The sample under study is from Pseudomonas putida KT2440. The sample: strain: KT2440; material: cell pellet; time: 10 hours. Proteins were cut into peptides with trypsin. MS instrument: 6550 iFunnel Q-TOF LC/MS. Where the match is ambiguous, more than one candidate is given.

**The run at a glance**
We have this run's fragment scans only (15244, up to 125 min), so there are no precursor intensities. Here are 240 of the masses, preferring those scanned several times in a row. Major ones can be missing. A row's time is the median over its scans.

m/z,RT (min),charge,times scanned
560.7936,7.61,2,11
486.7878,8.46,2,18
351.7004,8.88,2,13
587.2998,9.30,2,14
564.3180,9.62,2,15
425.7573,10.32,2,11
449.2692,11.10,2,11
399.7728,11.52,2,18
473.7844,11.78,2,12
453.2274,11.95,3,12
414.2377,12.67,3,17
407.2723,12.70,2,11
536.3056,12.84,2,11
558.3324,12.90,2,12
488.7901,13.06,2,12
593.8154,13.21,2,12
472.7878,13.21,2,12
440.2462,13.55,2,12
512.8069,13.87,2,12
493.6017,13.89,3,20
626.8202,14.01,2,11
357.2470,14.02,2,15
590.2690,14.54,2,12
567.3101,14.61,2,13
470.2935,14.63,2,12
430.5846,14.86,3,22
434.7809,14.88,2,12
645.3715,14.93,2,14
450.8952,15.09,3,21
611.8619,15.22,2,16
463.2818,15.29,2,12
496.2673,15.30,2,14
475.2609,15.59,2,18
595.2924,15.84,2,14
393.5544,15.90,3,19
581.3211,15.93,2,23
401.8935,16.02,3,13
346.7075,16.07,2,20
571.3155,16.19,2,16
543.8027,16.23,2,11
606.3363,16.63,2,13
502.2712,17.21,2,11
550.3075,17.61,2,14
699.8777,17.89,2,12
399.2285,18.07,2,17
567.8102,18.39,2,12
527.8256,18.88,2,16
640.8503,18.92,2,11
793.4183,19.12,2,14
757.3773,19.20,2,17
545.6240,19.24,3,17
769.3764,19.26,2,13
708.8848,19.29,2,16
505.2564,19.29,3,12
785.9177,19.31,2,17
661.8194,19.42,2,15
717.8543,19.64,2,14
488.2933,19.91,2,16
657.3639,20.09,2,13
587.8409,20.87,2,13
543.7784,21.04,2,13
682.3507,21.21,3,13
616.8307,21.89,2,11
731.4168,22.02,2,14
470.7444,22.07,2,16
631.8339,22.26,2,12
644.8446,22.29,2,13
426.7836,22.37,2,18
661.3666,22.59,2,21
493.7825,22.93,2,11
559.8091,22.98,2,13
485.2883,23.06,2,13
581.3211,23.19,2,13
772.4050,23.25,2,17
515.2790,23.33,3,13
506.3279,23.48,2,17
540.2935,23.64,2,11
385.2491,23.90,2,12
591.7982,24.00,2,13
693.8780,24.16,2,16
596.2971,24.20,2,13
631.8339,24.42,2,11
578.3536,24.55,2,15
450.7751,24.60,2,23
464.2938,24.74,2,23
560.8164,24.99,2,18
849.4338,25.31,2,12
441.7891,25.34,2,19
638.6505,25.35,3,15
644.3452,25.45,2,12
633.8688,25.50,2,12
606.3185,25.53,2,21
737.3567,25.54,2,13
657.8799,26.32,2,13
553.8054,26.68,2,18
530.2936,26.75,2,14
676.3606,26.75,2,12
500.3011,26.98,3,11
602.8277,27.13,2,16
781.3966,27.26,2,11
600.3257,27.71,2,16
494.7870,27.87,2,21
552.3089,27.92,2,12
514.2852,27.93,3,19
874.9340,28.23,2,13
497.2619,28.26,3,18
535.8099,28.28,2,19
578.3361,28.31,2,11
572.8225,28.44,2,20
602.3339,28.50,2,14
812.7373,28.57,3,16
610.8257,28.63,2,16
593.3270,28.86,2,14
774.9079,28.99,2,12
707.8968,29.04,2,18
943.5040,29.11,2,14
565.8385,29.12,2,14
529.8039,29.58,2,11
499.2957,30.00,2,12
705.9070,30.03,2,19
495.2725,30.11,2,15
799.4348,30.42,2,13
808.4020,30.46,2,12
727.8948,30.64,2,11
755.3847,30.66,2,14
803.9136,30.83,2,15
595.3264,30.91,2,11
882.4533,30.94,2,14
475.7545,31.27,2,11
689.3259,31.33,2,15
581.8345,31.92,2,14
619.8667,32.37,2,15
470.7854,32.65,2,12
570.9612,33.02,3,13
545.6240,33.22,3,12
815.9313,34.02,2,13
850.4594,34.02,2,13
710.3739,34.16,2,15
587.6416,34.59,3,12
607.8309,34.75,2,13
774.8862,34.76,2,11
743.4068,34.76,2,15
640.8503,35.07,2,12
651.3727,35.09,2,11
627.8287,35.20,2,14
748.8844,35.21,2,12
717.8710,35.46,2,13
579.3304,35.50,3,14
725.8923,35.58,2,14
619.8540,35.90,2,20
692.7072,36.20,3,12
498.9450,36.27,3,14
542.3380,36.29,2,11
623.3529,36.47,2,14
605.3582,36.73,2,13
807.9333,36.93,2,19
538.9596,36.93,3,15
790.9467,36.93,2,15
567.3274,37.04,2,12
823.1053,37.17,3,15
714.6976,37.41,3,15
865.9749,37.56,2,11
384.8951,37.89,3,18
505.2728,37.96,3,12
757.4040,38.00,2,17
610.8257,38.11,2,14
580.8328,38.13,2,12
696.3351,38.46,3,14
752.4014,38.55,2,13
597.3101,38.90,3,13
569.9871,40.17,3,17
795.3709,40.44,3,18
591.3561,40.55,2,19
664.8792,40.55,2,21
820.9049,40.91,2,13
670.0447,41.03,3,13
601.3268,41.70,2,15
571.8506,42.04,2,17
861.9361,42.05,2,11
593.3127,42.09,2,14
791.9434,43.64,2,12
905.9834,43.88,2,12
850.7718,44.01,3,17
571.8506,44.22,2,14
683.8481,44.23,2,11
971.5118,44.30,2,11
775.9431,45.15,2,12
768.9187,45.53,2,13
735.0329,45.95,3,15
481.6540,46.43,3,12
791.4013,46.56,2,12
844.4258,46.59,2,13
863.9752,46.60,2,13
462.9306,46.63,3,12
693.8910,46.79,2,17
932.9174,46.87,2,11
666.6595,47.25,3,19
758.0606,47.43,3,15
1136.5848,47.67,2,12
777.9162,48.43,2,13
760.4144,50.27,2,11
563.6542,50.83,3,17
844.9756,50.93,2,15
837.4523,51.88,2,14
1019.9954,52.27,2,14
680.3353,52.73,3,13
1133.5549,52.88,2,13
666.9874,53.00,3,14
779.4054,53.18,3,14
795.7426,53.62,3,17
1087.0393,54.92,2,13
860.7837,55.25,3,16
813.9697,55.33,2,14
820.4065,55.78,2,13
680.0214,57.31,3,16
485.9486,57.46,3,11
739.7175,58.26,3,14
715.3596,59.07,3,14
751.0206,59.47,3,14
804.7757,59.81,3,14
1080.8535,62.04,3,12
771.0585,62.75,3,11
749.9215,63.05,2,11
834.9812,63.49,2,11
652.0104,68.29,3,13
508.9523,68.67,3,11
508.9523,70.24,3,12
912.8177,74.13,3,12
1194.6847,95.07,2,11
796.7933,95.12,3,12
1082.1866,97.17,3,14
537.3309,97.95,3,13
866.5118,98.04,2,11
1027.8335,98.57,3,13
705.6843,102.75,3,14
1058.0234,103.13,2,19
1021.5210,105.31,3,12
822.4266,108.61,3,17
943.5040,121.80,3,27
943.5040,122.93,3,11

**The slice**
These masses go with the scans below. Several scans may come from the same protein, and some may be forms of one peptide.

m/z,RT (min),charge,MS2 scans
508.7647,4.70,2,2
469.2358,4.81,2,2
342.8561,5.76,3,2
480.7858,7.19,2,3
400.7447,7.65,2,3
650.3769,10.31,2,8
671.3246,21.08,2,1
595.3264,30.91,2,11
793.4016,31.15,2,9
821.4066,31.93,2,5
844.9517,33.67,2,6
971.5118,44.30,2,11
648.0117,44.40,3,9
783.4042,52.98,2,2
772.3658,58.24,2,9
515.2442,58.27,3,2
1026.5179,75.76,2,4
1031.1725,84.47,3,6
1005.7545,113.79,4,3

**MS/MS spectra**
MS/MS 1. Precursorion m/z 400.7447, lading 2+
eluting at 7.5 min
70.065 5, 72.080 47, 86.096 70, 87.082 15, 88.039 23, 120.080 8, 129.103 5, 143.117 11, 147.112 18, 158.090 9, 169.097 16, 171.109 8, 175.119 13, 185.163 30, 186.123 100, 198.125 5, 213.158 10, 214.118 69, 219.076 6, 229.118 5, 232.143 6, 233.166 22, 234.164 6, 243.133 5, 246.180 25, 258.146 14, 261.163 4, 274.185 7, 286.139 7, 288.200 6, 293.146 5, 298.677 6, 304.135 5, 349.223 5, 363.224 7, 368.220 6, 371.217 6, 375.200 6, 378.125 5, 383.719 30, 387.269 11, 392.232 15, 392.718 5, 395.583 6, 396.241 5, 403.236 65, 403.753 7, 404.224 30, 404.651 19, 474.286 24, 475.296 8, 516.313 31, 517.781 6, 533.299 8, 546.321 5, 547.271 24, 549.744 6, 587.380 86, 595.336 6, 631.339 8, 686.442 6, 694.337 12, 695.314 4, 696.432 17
Labelled peaks: y1 +K 147.11 | y2 +V 246.18 | y4 +EV 474.29 | y5 +L 587.38 | y6 +V 686.44 | b2 +NV 214.12 | y1-H2O 129.10 | a2 186.12 | p-NH3++ 392.23 | int(VL-CO) 185.16 | int(VL) 213.16 | int(EV) 229.12 | int(LE) 243.13 | V immonium 72.08 | L/I immonium 86.10
Proposed sequence: NVLEVVK (confidence 95%)

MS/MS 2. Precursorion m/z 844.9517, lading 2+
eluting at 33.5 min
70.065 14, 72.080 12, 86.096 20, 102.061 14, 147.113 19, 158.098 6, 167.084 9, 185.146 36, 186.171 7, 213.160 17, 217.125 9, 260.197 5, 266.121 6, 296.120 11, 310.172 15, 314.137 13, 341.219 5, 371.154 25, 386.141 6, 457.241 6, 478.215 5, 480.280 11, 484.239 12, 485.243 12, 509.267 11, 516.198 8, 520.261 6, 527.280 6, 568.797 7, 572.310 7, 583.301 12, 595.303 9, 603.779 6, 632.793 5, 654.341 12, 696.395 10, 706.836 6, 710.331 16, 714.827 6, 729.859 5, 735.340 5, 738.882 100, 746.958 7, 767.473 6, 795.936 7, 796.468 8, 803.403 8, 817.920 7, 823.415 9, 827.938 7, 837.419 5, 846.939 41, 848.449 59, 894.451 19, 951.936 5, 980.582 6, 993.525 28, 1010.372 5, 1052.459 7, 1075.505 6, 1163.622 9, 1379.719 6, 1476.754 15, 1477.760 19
Labelled peaks: no assignments
Proposed sequence: no peptide assigned

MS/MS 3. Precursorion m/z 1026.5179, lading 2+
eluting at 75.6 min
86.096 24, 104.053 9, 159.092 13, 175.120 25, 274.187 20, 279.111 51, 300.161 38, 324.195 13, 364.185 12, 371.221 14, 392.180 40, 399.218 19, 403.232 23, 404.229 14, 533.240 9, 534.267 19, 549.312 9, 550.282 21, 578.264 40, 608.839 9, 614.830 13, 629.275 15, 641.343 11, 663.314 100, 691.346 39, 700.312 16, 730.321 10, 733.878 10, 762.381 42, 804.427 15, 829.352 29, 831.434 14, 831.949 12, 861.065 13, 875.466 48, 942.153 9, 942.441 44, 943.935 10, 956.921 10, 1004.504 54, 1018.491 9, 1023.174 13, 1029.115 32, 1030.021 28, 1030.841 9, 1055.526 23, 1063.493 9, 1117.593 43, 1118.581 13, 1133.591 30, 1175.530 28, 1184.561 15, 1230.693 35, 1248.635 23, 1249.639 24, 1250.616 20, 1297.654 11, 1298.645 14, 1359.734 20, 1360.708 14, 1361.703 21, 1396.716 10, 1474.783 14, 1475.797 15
Labelled peaks: y1 +R 175.12 | y4 +NFL 549.31 | y10 1133.59 | y11 +D 1248.64 | y12 +I 1361.70 | y13 +I 1474.78 | b3 +DYL 392.18 | b4 +W 578.26 | b5 +I 691.35 | b6 +I 804.43 | a3 364.19 | L/I immonium 86.10 | W immonium 159.09 | y11 isotope 1249.64 | y13 isotope 1475.80
Proposed sequence: DYLWIIDPLDGTTNFLR (confidence 90%)

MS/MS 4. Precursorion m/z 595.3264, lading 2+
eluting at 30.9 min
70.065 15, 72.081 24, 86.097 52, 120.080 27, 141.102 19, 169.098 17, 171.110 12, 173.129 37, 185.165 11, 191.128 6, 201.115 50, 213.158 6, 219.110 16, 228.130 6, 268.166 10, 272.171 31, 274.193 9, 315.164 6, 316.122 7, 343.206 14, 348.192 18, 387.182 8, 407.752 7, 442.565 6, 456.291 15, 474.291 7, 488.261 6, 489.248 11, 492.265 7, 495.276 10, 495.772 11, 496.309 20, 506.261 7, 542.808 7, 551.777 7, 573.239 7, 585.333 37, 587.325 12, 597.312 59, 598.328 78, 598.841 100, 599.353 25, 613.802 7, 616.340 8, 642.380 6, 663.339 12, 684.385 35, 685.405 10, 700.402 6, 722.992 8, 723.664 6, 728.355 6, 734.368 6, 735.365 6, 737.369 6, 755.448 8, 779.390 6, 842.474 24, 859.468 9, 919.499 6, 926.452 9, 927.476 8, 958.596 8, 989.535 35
Labelled peaks: y2 +PR 272.17 | y3 +A 343.21 | y4 +L 456.29 | y5 +E 585.33 | y7 +AV 755.45 | y8 +S 842.47 | y9 +F 989.54 | y9++ 495.28 | b3 +SLF 348.19 | b5 +SA 506.26 | b7 +VE 734.37 | y10-H2O++ 542.81 | b6-H2O 587.33 | a2 173.13 | P immonium 70.07 | V immonium 72.08 | L/I immonium 86.10 | F immonium 120.08
Proposed sequence: SLFSAVELAPR (confidence 99%)

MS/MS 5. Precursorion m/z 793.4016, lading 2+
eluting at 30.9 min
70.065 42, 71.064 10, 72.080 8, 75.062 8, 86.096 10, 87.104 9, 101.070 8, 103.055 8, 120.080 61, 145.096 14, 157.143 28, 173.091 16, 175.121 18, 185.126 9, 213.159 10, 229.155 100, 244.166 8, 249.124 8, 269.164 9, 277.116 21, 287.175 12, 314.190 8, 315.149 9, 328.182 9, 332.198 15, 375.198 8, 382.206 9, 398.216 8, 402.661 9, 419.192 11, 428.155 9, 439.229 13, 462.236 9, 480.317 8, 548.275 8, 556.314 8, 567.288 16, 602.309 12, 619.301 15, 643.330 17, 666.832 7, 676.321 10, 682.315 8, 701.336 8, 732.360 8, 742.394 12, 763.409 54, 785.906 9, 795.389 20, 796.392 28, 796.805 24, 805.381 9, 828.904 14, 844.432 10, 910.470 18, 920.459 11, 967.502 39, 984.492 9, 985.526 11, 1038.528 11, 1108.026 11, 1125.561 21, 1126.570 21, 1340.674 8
Labelled peaks: y1 +R 175.12 | y3 +TY 439.23 | y4 +Q 567.29 | y6 +PV 763.41 | y7 +F 910.47 | y8 +G 967.50 | y9 +A 1038.53 | y10 +S 1125.56 | y12++ +FE 701.34 | b2 +AL 185.13 | b3 +F 332.20 | b5 +ES 548.28 | b6 +A 619.30 | b7 +G 676.32 | b9 +FP 920.46 | b3-H2O 314.19 | b8-H2O 805.38 | int(FE-CO) 249.12 | int(FE) 277.12 | P immonium 70.07 | V immonium 72.08 | L/I immonium 86.10 | Q immonium 101.07 | F immonium 120.08 | y10 isotope 1126.57
Proposed sequence: ALFESAGFPVQTYR (confidence 99%)

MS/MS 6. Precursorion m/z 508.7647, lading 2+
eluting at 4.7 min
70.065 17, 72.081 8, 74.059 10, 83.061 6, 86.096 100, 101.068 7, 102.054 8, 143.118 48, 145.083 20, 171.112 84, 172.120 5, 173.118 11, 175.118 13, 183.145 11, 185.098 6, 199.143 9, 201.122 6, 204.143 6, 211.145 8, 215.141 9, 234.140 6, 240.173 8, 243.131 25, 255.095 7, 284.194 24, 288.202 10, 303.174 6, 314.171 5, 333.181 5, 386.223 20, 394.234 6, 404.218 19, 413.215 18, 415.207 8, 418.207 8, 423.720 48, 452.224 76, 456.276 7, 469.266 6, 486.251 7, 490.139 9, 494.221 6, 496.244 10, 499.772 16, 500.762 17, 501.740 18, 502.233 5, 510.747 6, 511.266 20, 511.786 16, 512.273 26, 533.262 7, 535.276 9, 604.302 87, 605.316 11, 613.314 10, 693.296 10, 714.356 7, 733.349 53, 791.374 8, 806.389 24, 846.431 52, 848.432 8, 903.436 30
Labelled peaks: y1 +R 175.12 | y2 +Q 303.17 | y3 +T 404.22 | y4 +E 533.26 | y5 +A 604.30 | y6 +E 733.35 | y7 +I 846.43 | y7++ 423.72 | b2 +AV 171.11 | b3 +I 284.19 | b6 +EAE 613.31 | b7 +T 714.36 | y7-NH3++ 415.21 | a2 143.12 | p-H2O++ 499.77 | int(IE) 243.13 | int(IEA) 314.17 | V immonium 72.08 | T immonium 74.06 | L/I immonium 86.10 | E immonium 102.05
Proposed sequence: AVIEAETQR (confidence 90%)

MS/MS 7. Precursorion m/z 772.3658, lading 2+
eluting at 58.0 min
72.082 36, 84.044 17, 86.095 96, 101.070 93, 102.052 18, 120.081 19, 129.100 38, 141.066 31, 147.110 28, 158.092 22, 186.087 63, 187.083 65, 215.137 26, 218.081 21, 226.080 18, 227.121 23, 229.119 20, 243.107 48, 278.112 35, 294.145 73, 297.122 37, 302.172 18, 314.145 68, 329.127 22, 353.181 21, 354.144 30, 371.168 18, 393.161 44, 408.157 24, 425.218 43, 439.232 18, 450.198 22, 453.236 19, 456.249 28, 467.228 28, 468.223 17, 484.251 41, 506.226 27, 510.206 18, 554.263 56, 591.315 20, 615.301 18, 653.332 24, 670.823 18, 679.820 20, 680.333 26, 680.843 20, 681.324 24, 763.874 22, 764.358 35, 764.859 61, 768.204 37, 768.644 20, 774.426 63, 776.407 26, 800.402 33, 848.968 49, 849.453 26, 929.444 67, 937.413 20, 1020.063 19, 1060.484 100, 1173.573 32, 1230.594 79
Labelled peaks: y1 +K 147.11 | y3 +MF 425.22 | y4 +E 554.26 | y5 +V 653.33 | y6 +F 800.40 | y7 +E 929.44 | y8 +M 1060.48 | y9 +L 1173.57 | y10 +G 1230.59 | y11++ +Q 679.82 | b2 +AN 186.09 | b3 +Q 314.15 | b4 +G 371.17 | b5 +L 484.25 | b6 +M 615.30 | y11-H2O++ 670.82 | b3-NH3 297.12 | b4-NH3 354.14 | b5-NH3 467.23 | a2 158.09 | int(VE) 229.12 | int(NQ) 243.11 | int(MEF) 408.16 | V immonium 72.08 | E-H2O immonium 84.04 | L/I immonium 86.10 | Q immonium 101.07 | F immonium 120.08
Proposed sequence: ANQGLMEFVEMFK (confidence 99%)

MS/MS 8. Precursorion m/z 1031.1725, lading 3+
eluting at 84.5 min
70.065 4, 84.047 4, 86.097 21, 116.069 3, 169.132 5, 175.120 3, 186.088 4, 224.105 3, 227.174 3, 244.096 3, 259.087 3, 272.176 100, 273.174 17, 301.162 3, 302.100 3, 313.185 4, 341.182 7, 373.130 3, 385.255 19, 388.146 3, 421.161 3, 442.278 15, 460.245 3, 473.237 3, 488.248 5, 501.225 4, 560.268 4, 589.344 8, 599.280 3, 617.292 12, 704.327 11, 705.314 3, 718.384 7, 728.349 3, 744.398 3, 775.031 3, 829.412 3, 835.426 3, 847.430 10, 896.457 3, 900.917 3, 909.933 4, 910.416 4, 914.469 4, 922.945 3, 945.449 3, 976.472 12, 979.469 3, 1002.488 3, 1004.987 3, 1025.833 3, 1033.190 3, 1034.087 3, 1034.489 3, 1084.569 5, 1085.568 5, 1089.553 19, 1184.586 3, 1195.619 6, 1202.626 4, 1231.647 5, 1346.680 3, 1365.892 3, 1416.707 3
Labelled peaks: y1 +R 175.12 | y2 +P 272.18 | y3 +I 385.26 | y4 +G 442.28 | y5 +F 589.34 | y6 +E 718.38 | y7 +E 847.43 | y8 +E 976.47 | y9 +L 1089.55 | y10 +I 1202.63 | b4 341.18 | b5 +F 488.25 | b6 +E 617.29 | b7 +S 704.33 | b9 +PL 914.47 | b11 +GL 1084.57 | b12 +F 1231.65 | b14 +NA 1416.71 | y7-H2O 829.41 | b3-H2O 224.11 | b6-H2O 599.28 | b9-H2O 896.46 | a4 313.19 | int(NA) 186.09 | int(IL) 227.17 | int(EDG) 302.10 | int(PVFE) 473.24 | int(PVFES) 560.27 | P immonium 70.07 | L/I immonium 86.10 | b11 isotope 1085.57
Proposed sequence: GSPVFESPLGLFNATEDGAILEEEFGIPR (confidence 99%)

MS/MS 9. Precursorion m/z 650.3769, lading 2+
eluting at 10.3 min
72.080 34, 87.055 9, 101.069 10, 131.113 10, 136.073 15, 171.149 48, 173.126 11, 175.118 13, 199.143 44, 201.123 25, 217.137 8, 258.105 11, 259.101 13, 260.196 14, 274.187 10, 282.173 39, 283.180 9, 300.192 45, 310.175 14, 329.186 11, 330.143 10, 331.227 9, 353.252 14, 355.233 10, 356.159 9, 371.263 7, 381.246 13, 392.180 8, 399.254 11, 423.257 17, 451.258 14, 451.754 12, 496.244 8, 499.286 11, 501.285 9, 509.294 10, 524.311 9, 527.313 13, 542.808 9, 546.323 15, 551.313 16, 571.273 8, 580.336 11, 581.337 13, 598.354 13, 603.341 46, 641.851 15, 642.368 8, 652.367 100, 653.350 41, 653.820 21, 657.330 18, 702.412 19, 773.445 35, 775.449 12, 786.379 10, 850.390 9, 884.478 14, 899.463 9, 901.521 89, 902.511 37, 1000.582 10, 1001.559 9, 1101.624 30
Labelled peaks: y2 +LK 260.20 | y6 546.32 | y7 +G 603.34 | y8 +V 702.41 | y9 +A 773.45 | y10 +Q 901.52 | y10++ 451.26 | y11 +V 1000.58 | y12 +T 1101.62 | y12++ 551.31 | b2 +VV 199.14 | b3 +T 300.19 | b4 +V 399.25 | b5 +Q 527.31 | b6 +A 598.35 | y10-NH3 884.48 | y12-NH3++ 542.81 | b4-H2O 381.25 | b6-H2O 580.34 | b6-NH3 581.34 | a2 171.15 | a4 371.26 | int(VT-CO) 173.13 | int(VT) 201.12 | V immonium 72.08 | Q immonium 101.07
Proposed sequence: VVTVQAVGGTGALK (confidence 99%)

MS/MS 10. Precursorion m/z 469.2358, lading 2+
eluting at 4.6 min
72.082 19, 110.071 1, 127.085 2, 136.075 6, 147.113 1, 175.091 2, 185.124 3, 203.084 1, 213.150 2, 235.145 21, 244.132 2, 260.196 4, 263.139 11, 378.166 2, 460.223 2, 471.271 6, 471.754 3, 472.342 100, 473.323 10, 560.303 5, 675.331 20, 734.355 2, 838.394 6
Labelled peaks: y1 +K 147.11 | y2 +L 260.20 | y5 +GEN 560.30 | y6 +D 675.33 | y7 +Y 838.39 | b2 +VY 263.14 | b3 +D 378.17 | a2 235.15 | V immonium 72.08 | Y immonium 136.08
Proposed sequence: VYDGENLK (confidence 90%)

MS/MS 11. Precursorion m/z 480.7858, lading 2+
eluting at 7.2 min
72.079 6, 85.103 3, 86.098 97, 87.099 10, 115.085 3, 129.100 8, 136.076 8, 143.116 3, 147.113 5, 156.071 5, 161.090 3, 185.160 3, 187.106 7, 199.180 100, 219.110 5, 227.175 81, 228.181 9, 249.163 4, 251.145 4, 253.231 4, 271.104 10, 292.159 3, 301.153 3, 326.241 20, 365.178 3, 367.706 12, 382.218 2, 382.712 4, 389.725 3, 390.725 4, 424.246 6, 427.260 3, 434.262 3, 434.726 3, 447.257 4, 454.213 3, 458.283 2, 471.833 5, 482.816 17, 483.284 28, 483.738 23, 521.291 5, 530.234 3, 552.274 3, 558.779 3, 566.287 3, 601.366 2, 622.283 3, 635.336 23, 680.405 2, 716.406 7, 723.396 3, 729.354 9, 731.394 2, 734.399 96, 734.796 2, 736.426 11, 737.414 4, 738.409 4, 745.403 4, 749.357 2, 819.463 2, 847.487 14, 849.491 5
Labelled peaks: y1 +K 147.11 | y4 +SLS 434.26 | y5 +S 521.29 | y6 +N 635.34 | y7 +V 734.40 | y7++ 367.71 | y8 +L 847.49 | y8++ 424.25 | b2 +LL 227.18 | b3 +V 326.24 | a2 199.18 | V immonium 72.08 | L/I immonium 86.10
Proposed sequence: LLVNSSLSK (confidence 99%)

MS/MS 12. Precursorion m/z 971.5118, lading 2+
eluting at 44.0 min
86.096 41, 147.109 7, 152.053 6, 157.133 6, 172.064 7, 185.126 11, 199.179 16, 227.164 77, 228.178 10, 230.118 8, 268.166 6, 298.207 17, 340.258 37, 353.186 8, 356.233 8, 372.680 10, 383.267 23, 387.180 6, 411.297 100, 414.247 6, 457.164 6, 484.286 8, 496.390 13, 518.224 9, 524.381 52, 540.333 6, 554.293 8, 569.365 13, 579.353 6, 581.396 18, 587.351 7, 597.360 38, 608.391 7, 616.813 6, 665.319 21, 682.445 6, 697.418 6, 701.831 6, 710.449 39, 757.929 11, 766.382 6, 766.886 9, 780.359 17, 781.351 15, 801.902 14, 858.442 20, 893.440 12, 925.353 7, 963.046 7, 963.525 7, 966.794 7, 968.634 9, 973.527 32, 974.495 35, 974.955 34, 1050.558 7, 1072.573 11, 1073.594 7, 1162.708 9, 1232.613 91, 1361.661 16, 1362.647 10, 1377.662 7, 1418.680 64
Labelled peaks: y6 665.32 | y7 +D 780.36 | y8 +I 893.44 | y11 +PEL 1232.61 | y11++ 616.81 | y12 +E 1361.66 | y13 +G 1418.68 | y14++ +I 766.38 | y15++ +A 801.90 | y16++ +L 858.44 | b3 +LLL 340.26 | b4 +A 411.30 | b5 +I 524.38 | b6 +G 581.40 | b7 +E 710.45 | b11 1162.71 | a2 199.18 | a7 682.45 | L/I immonium 86.10 | y14++ isotope 766.89
Proposed sequence: LLLAIGEPELIDTSTNSR (confidence 45%) or LLLAIGEPELLDTSTNSR (confidence 45%)
Mass alone cannot separate the I and L versions.

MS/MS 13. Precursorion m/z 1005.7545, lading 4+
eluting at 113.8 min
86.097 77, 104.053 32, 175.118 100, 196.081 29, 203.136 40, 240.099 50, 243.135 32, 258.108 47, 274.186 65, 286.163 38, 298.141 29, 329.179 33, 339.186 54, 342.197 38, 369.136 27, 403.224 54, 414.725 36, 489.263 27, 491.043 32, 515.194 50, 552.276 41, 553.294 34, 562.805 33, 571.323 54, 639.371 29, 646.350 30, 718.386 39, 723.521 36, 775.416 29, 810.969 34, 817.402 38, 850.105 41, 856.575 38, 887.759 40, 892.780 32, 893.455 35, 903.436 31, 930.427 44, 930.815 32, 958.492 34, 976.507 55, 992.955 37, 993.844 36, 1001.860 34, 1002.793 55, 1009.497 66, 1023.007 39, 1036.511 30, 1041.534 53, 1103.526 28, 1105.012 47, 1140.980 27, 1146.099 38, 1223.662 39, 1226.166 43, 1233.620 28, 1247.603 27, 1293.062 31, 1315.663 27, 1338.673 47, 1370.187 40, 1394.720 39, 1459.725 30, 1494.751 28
Labelled peaks: y1 +R 175.12 | y2 +V 274.19 | y3 +E 403.22 | y5 +PA 571.32 | y5++ 286.16 | y6 +F 718.39 | y9++ +QEQ 552.28 | b24++ 1394.72 | y7-H2O++ 414.73 | int(PAE) 298.14 | L/I immonium 86.10
Proposed sequence: VFNFDPHEIAANPVHLLYVLEQQIEQEQFPAEVR (confidence 60%) or anything else (confidence 40%)

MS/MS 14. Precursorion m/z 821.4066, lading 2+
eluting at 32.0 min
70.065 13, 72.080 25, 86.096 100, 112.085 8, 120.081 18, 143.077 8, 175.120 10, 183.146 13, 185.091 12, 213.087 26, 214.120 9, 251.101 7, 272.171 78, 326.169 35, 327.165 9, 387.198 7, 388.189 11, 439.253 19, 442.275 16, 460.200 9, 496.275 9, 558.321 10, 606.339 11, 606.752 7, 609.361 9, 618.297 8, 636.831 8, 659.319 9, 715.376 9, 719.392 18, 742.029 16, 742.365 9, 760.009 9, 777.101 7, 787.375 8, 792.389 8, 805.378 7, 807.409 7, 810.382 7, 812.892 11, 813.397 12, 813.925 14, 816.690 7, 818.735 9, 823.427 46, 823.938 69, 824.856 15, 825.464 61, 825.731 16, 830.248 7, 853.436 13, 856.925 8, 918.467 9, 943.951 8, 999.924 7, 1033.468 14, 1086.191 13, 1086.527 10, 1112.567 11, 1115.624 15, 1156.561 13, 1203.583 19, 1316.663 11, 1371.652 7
Labelled peaks: y1 +R 175.12 | y2 +P 272.17 | y3 +D 387.20 | y9 1033.47 | y11 +GL 1203.58 | y12 +L 1316.66 | y13++ +I 715.38 | b2 +DP 213.09 | b3 +I 326.17 | b4 +L 439.25 | b5 +G 496.28 | b6 +L 609.36 | a2 185.09 | p-NH3++ 812.89 | P immonium 70.07 | L/I immonium 86.10 | R-NH3 immonium 112.09 | F immonium 120.08 | p-NH3++ isotope 813.40
Proposed sequence: DPILGLNEAFNADPR (confidence 99%)

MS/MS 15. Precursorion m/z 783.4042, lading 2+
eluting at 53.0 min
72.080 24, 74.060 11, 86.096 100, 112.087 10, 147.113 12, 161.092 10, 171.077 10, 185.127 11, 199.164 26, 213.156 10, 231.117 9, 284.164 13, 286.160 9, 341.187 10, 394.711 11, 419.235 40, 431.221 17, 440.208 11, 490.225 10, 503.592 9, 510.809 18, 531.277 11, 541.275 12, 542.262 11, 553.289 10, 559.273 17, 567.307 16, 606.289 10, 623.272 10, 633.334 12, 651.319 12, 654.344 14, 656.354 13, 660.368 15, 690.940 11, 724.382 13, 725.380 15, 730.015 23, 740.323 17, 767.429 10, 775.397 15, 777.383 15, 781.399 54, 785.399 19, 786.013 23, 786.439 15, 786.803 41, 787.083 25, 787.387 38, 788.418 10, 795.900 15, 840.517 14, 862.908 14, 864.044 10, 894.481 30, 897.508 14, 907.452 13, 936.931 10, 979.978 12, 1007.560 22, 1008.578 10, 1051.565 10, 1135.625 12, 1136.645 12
Labelled peaks: y3 +PFR 419.24 | y6 +TGF 724.38 | y7 +G 781.40 | y8 +L 894.48 | y9 +L 1007.56 | y11 +GA 1135.63 | b4 431.22 | b6 +GA 559.27 | b2-H2O 171.08 | b3-H2O 284.16 | b7-H2O 654.34 | b8-H2O 767.43 | a1 74.06 | a2 161.09 | a6 531.28 | L/I immonium 86.10 | R-NH3 immonium 112.09
Proposed sequence: TSLEGALLGTGFPFR (confidence 90%)

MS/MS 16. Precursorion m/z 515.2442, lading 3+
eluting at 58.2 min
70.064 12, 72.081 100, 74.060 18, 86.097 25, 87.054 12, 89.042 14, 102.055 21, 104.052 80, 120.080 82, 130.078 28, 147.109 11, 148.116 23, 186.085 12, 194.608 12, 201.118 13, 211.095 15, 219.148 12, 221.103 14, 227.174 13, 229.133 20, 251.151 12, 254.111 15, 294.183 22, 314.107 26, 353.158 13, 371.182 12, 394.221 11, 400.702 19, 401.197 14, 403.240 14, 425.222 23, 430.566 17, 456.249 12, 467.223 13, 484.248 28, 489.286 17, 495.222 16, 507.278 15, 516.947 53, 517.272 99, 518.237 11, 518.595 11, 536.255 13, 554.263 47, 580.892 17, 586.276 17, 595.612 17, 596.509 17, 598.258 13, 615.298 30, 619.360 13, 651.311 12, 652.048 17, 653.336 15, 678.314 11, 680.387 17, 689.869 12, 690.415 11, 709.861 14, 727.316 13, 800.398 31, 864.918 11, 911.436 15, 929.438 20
Same neutral mass as scan 7, at another charge and at about the same time. Recurring here: scan 7's b2, b5, b6, y3, y4, y5, y6 and y7.
Labelled peaks: y1++ +K 74.06 | y2 +F 294.18 | y3 +M 425.22 | y4 +E 554.26 | y5 +V 653.34 | y6 +F 800.40 | y6++ 400.70 | y7 +E 929.44 | b2 +AN 186.09 | b5 +QGL 484.25 | b6 +M 615.30 | y4-H2O 536.26 | y7-H2O 911.44 | b4-H2O 353.16 | b5-NH3 467.22 | b6-NH3 598.26 | b7-NH3 727.32 | V immonium 72.08 | L/I immonium 86.10 | N immonium 87.05 | E immonium 102.06 | M immonium 104.05 | F immonium 120.08
Proposed sequence: ANQGLMEFVEMFK (confidence 99%)

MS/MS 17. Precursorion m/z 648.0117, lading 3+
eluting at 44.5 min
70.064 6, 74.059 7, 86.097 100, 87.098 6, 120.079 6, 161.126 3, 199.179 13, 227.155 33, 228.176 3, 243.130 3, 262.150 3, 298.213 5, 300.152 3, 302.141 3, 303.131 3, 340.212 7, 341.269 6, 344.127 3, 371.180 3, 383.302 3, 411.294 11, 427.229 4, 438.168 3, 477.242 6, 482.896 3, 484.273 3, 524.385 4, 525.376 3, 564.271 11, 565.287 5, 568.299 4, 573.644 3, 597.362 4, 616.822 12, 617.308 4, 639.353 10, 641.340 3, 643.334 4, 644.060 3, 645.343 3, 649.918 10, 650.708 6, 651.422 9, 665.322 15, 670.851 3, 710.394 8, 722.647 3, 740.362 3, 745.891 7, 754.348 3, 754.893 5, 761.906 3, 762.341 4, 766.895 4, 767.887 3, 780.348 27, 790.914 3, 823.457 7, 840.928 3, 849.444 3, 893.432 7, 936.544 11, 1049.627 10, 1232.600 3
Labelled peaks: y2 +SR 262.15 | y4 +TN 477.24 | y5 +S 564.27 | y6 +T 665.32 | y7 +D 780.35 | y8 +I 893.43 | y11 +PEL 1232.60 | b4 411.29 | b5 +I 524.39 | b9 936.54 | b10 +L 1049.63 | y7-H2O 762.34 | y16-H2O++ 849.44 | a2 199.18 | a4 383.30 | int(LLA) 298.21 | int(STN) 303.13 | int(PELID) 568.30 | P immonium 70.06 | T immonium 74.06 | L/I immonium 86.10
Proposed sequence: LLLAIGEPELIDTSTNSR (confidence 45%) or LLLAIGEPELLDTSTNSR (confidence 45%)
Mass alone cannot separate the I and L versions.

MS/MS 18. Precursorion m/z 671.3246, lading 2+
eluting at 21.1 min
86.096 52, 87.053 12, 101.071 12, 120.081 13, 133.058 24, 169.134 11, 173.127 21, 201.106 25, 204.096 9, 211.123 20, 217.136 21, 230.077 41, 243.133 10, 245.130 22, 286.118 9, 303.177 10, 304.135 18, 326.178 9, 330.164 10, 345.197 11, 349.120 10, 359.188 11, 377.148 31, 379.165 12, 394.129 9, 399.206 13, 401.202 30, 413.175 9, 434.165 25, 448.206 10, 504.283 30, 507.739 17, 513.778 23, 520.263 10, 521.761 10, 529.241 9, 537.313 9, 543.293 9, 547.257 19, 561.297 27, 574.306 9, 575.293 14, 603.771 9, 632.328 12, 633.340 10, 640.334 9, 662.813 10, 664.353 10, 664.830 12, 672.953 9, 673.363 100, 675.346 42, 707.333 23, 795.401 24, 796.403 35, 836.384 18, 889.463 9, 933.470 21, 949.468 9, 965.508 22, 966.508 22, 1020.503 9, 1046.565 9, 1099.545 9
Labelled peaks: y4 448.21 | y5 +L 561.30 | y6 +A 632.33 | y7 +Y 795.40 | y9 +GI 965.51 | b2 +ND 230.08 | b3 +F 377.15 | b4 +G 434.17 | b5 +I 547.26 | y5-H2O 543.29 | b5-H2O 529.24 | p-NH3++ 662.81 | int(LDT) 330.16 | int(ALDT) 401.20 | L/I immonium 86.10 | F immonium 120.08 | y9 isotope 966.51
Proposed sequence: NDFGIYALDTGR (confidence 90%)

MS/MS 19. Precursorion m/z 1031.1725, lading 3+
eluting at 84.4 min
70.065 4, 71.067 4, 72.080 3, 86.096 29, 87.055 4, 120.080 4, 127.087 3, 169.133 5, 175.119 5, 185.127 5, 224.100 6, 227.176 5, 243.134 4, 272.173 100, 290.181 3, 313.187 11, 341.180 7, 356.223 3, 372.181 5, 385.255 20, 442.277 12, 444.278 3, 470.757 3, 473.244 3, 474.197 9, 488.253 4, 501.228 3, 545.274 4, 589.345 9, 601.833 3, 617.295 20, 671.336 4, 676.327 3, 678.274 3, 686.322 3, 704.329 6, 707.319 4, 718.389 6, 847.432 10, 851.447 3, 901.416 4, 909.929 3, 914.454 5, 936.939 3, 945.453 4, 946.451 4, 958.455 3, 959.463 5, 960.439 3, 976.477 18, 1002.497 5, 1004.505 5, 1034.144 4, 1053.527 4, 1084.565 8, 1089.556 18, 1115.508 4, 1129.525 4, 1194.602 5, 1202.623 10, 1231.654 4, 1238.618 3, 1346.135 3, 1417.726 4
Same precursor as scan 8 and at about the same time. Recurring here: scan 8's y3, y4, y5, y6, y7, y8, y9 and y10.
Labelled peaks: y1 +R 175.12 | y2 +P 272.17 | y3 +I 385.26 | y4 +G 442.28 | y5 +F 589.35 | y6 +E 718.39 | y7 +E 847.43 | y8 +E 976.48 | y9 +L 1089.56 | y9++ 545.27 | y10 +I 1202.62 | y10++ 601.83 | y18++ 1004.51 | y22++ 1194.60 | b4 341.18 | b5 +F 488.25 | b6 +E 617.30 | b7 +S 704.33 | b9 +PL 914.45 | b11 +GL 1084.57 | b12 +F 1231.65 | y8-H2O 958.46 | y8-NH3 959.46 | b3-H2O 224.10 | b7-H2O 686.32 | a4 313.19 | a7 676.33 | int(AI) 185.13 | int(IL) 227.18 | int(LE) 243.13 | P immonium 70.07 | V immonium 72.08 | L/I immonium 86.10 | N immonium 87.06 | F immonium 120.08
Proposed sequence: GSPVFESPLGLFNATEDGAILEEEFGIPR (confidence 99%)

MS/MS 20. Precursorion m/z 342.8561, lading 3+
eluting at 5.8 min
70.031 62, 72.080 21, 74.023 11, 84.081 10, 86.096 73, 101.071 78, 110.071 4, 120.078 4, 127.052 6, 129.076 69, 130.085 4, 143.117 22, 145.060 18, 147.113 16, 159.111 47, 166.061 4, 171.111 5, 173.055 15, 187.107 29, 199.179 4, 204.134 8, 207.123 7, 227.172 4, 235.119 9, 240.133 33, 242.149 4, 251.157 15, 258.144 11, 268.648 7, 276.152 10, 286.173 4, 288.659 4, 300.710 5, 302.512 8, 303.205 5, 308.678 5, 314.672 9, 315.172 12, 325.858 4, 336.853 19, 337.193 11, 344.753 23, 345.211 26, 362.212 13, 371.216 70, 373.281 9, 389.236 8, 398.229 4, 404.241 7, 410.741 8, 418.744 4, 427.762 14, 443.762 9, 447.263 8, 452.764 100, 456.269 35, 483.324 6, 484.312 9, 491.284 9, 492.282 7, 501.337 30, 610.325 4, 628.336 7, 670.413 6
Labelled peaks: y1 +K 147.11 | y4 +GMR 491.28 | y5 +H 628.34 | y5++ 314.67 | y6++ +I 371.22 | b4++ 268.65 | y1-NH3 130.09 | p-H2O+++ 336.85 | K-NH3 immonium 84.08 | L/I immonium 86.10 | H immonium 110.07
Proposed sequence: ERIHGMRK (confidence 85%) or anything else (confidence 15%)

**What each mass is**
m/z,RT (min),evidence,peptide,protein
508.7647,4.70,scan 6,AVIEAETQR,tyrB
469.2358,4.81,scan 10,VYDGENLK,yeaG
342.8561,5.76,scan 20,ERIHGMRK,tyrB
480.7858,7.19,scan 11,LLVNSSLSK,yeaG
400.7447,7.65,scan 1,NVLEVVK,tyrB
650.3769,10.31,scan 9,VVTVQAVGGTGALK,tyrB
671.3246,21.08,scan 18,NDFGIYALDTGR,tyrB
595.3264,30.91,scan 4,SLFSAVELAPR,tyrB
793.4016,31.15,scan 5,ALFESAGFPVQTYR,tyrB
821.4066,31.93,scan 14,DPILGLNEAFNADPR,tyrB
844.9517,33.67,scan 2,unknown,-
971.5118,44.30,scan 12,LLLAIGEPELIDTSTNSR (I or L uncertain),yeaG
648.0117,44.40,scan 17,LLLAIGEPELIDTSTNSR (I or L uncertain),yeaG
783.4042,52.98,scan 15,TSLEGALLGTGFPFR,suhB
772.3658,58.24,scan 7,ANQGLMEFVEMFK,yeaG
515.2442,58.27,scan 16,ANQGLMEFVEMFK,yeaG
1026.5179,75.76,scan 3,DYLWIIDPLDGTTNFLR,suhB
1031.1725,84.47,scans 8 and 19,GSPVFESPLGLFNATEDGAILEEEFGIPR,yeaG
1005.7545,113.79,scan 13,VFNFDPHEIAANPVHLLYVLEQQIEQEQFPAEVR (uncertain),"yeaG, if the peptide is right"

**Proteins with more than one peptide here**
- Scans 1, 4, 5, 6, 9, 14, 18 and 20: 8 peptides of Aminotransferase (tyrB, Q88LG1). These scans cover residues 2-27, 50-58, 97-110, 137-150, 198-204, 318-325 and 365-376 of its 398 residues.
- Scans 3 and 15: 2 peptides of Inositol-1-monophosphatase (suhB, Q88PL2). These scans cover residues 81-97 and 149-163 of its 272 residues.
- Scans 7, 8, 10, 11, 12, 16, 17 and 19: 5 peptides of Protein kinase (yeaG, Q88QU0). These scans cover residues 42-59, 137-165, 250-262, 341-349 and 383-390 of its 640 residues. Scan 13 may belong here too.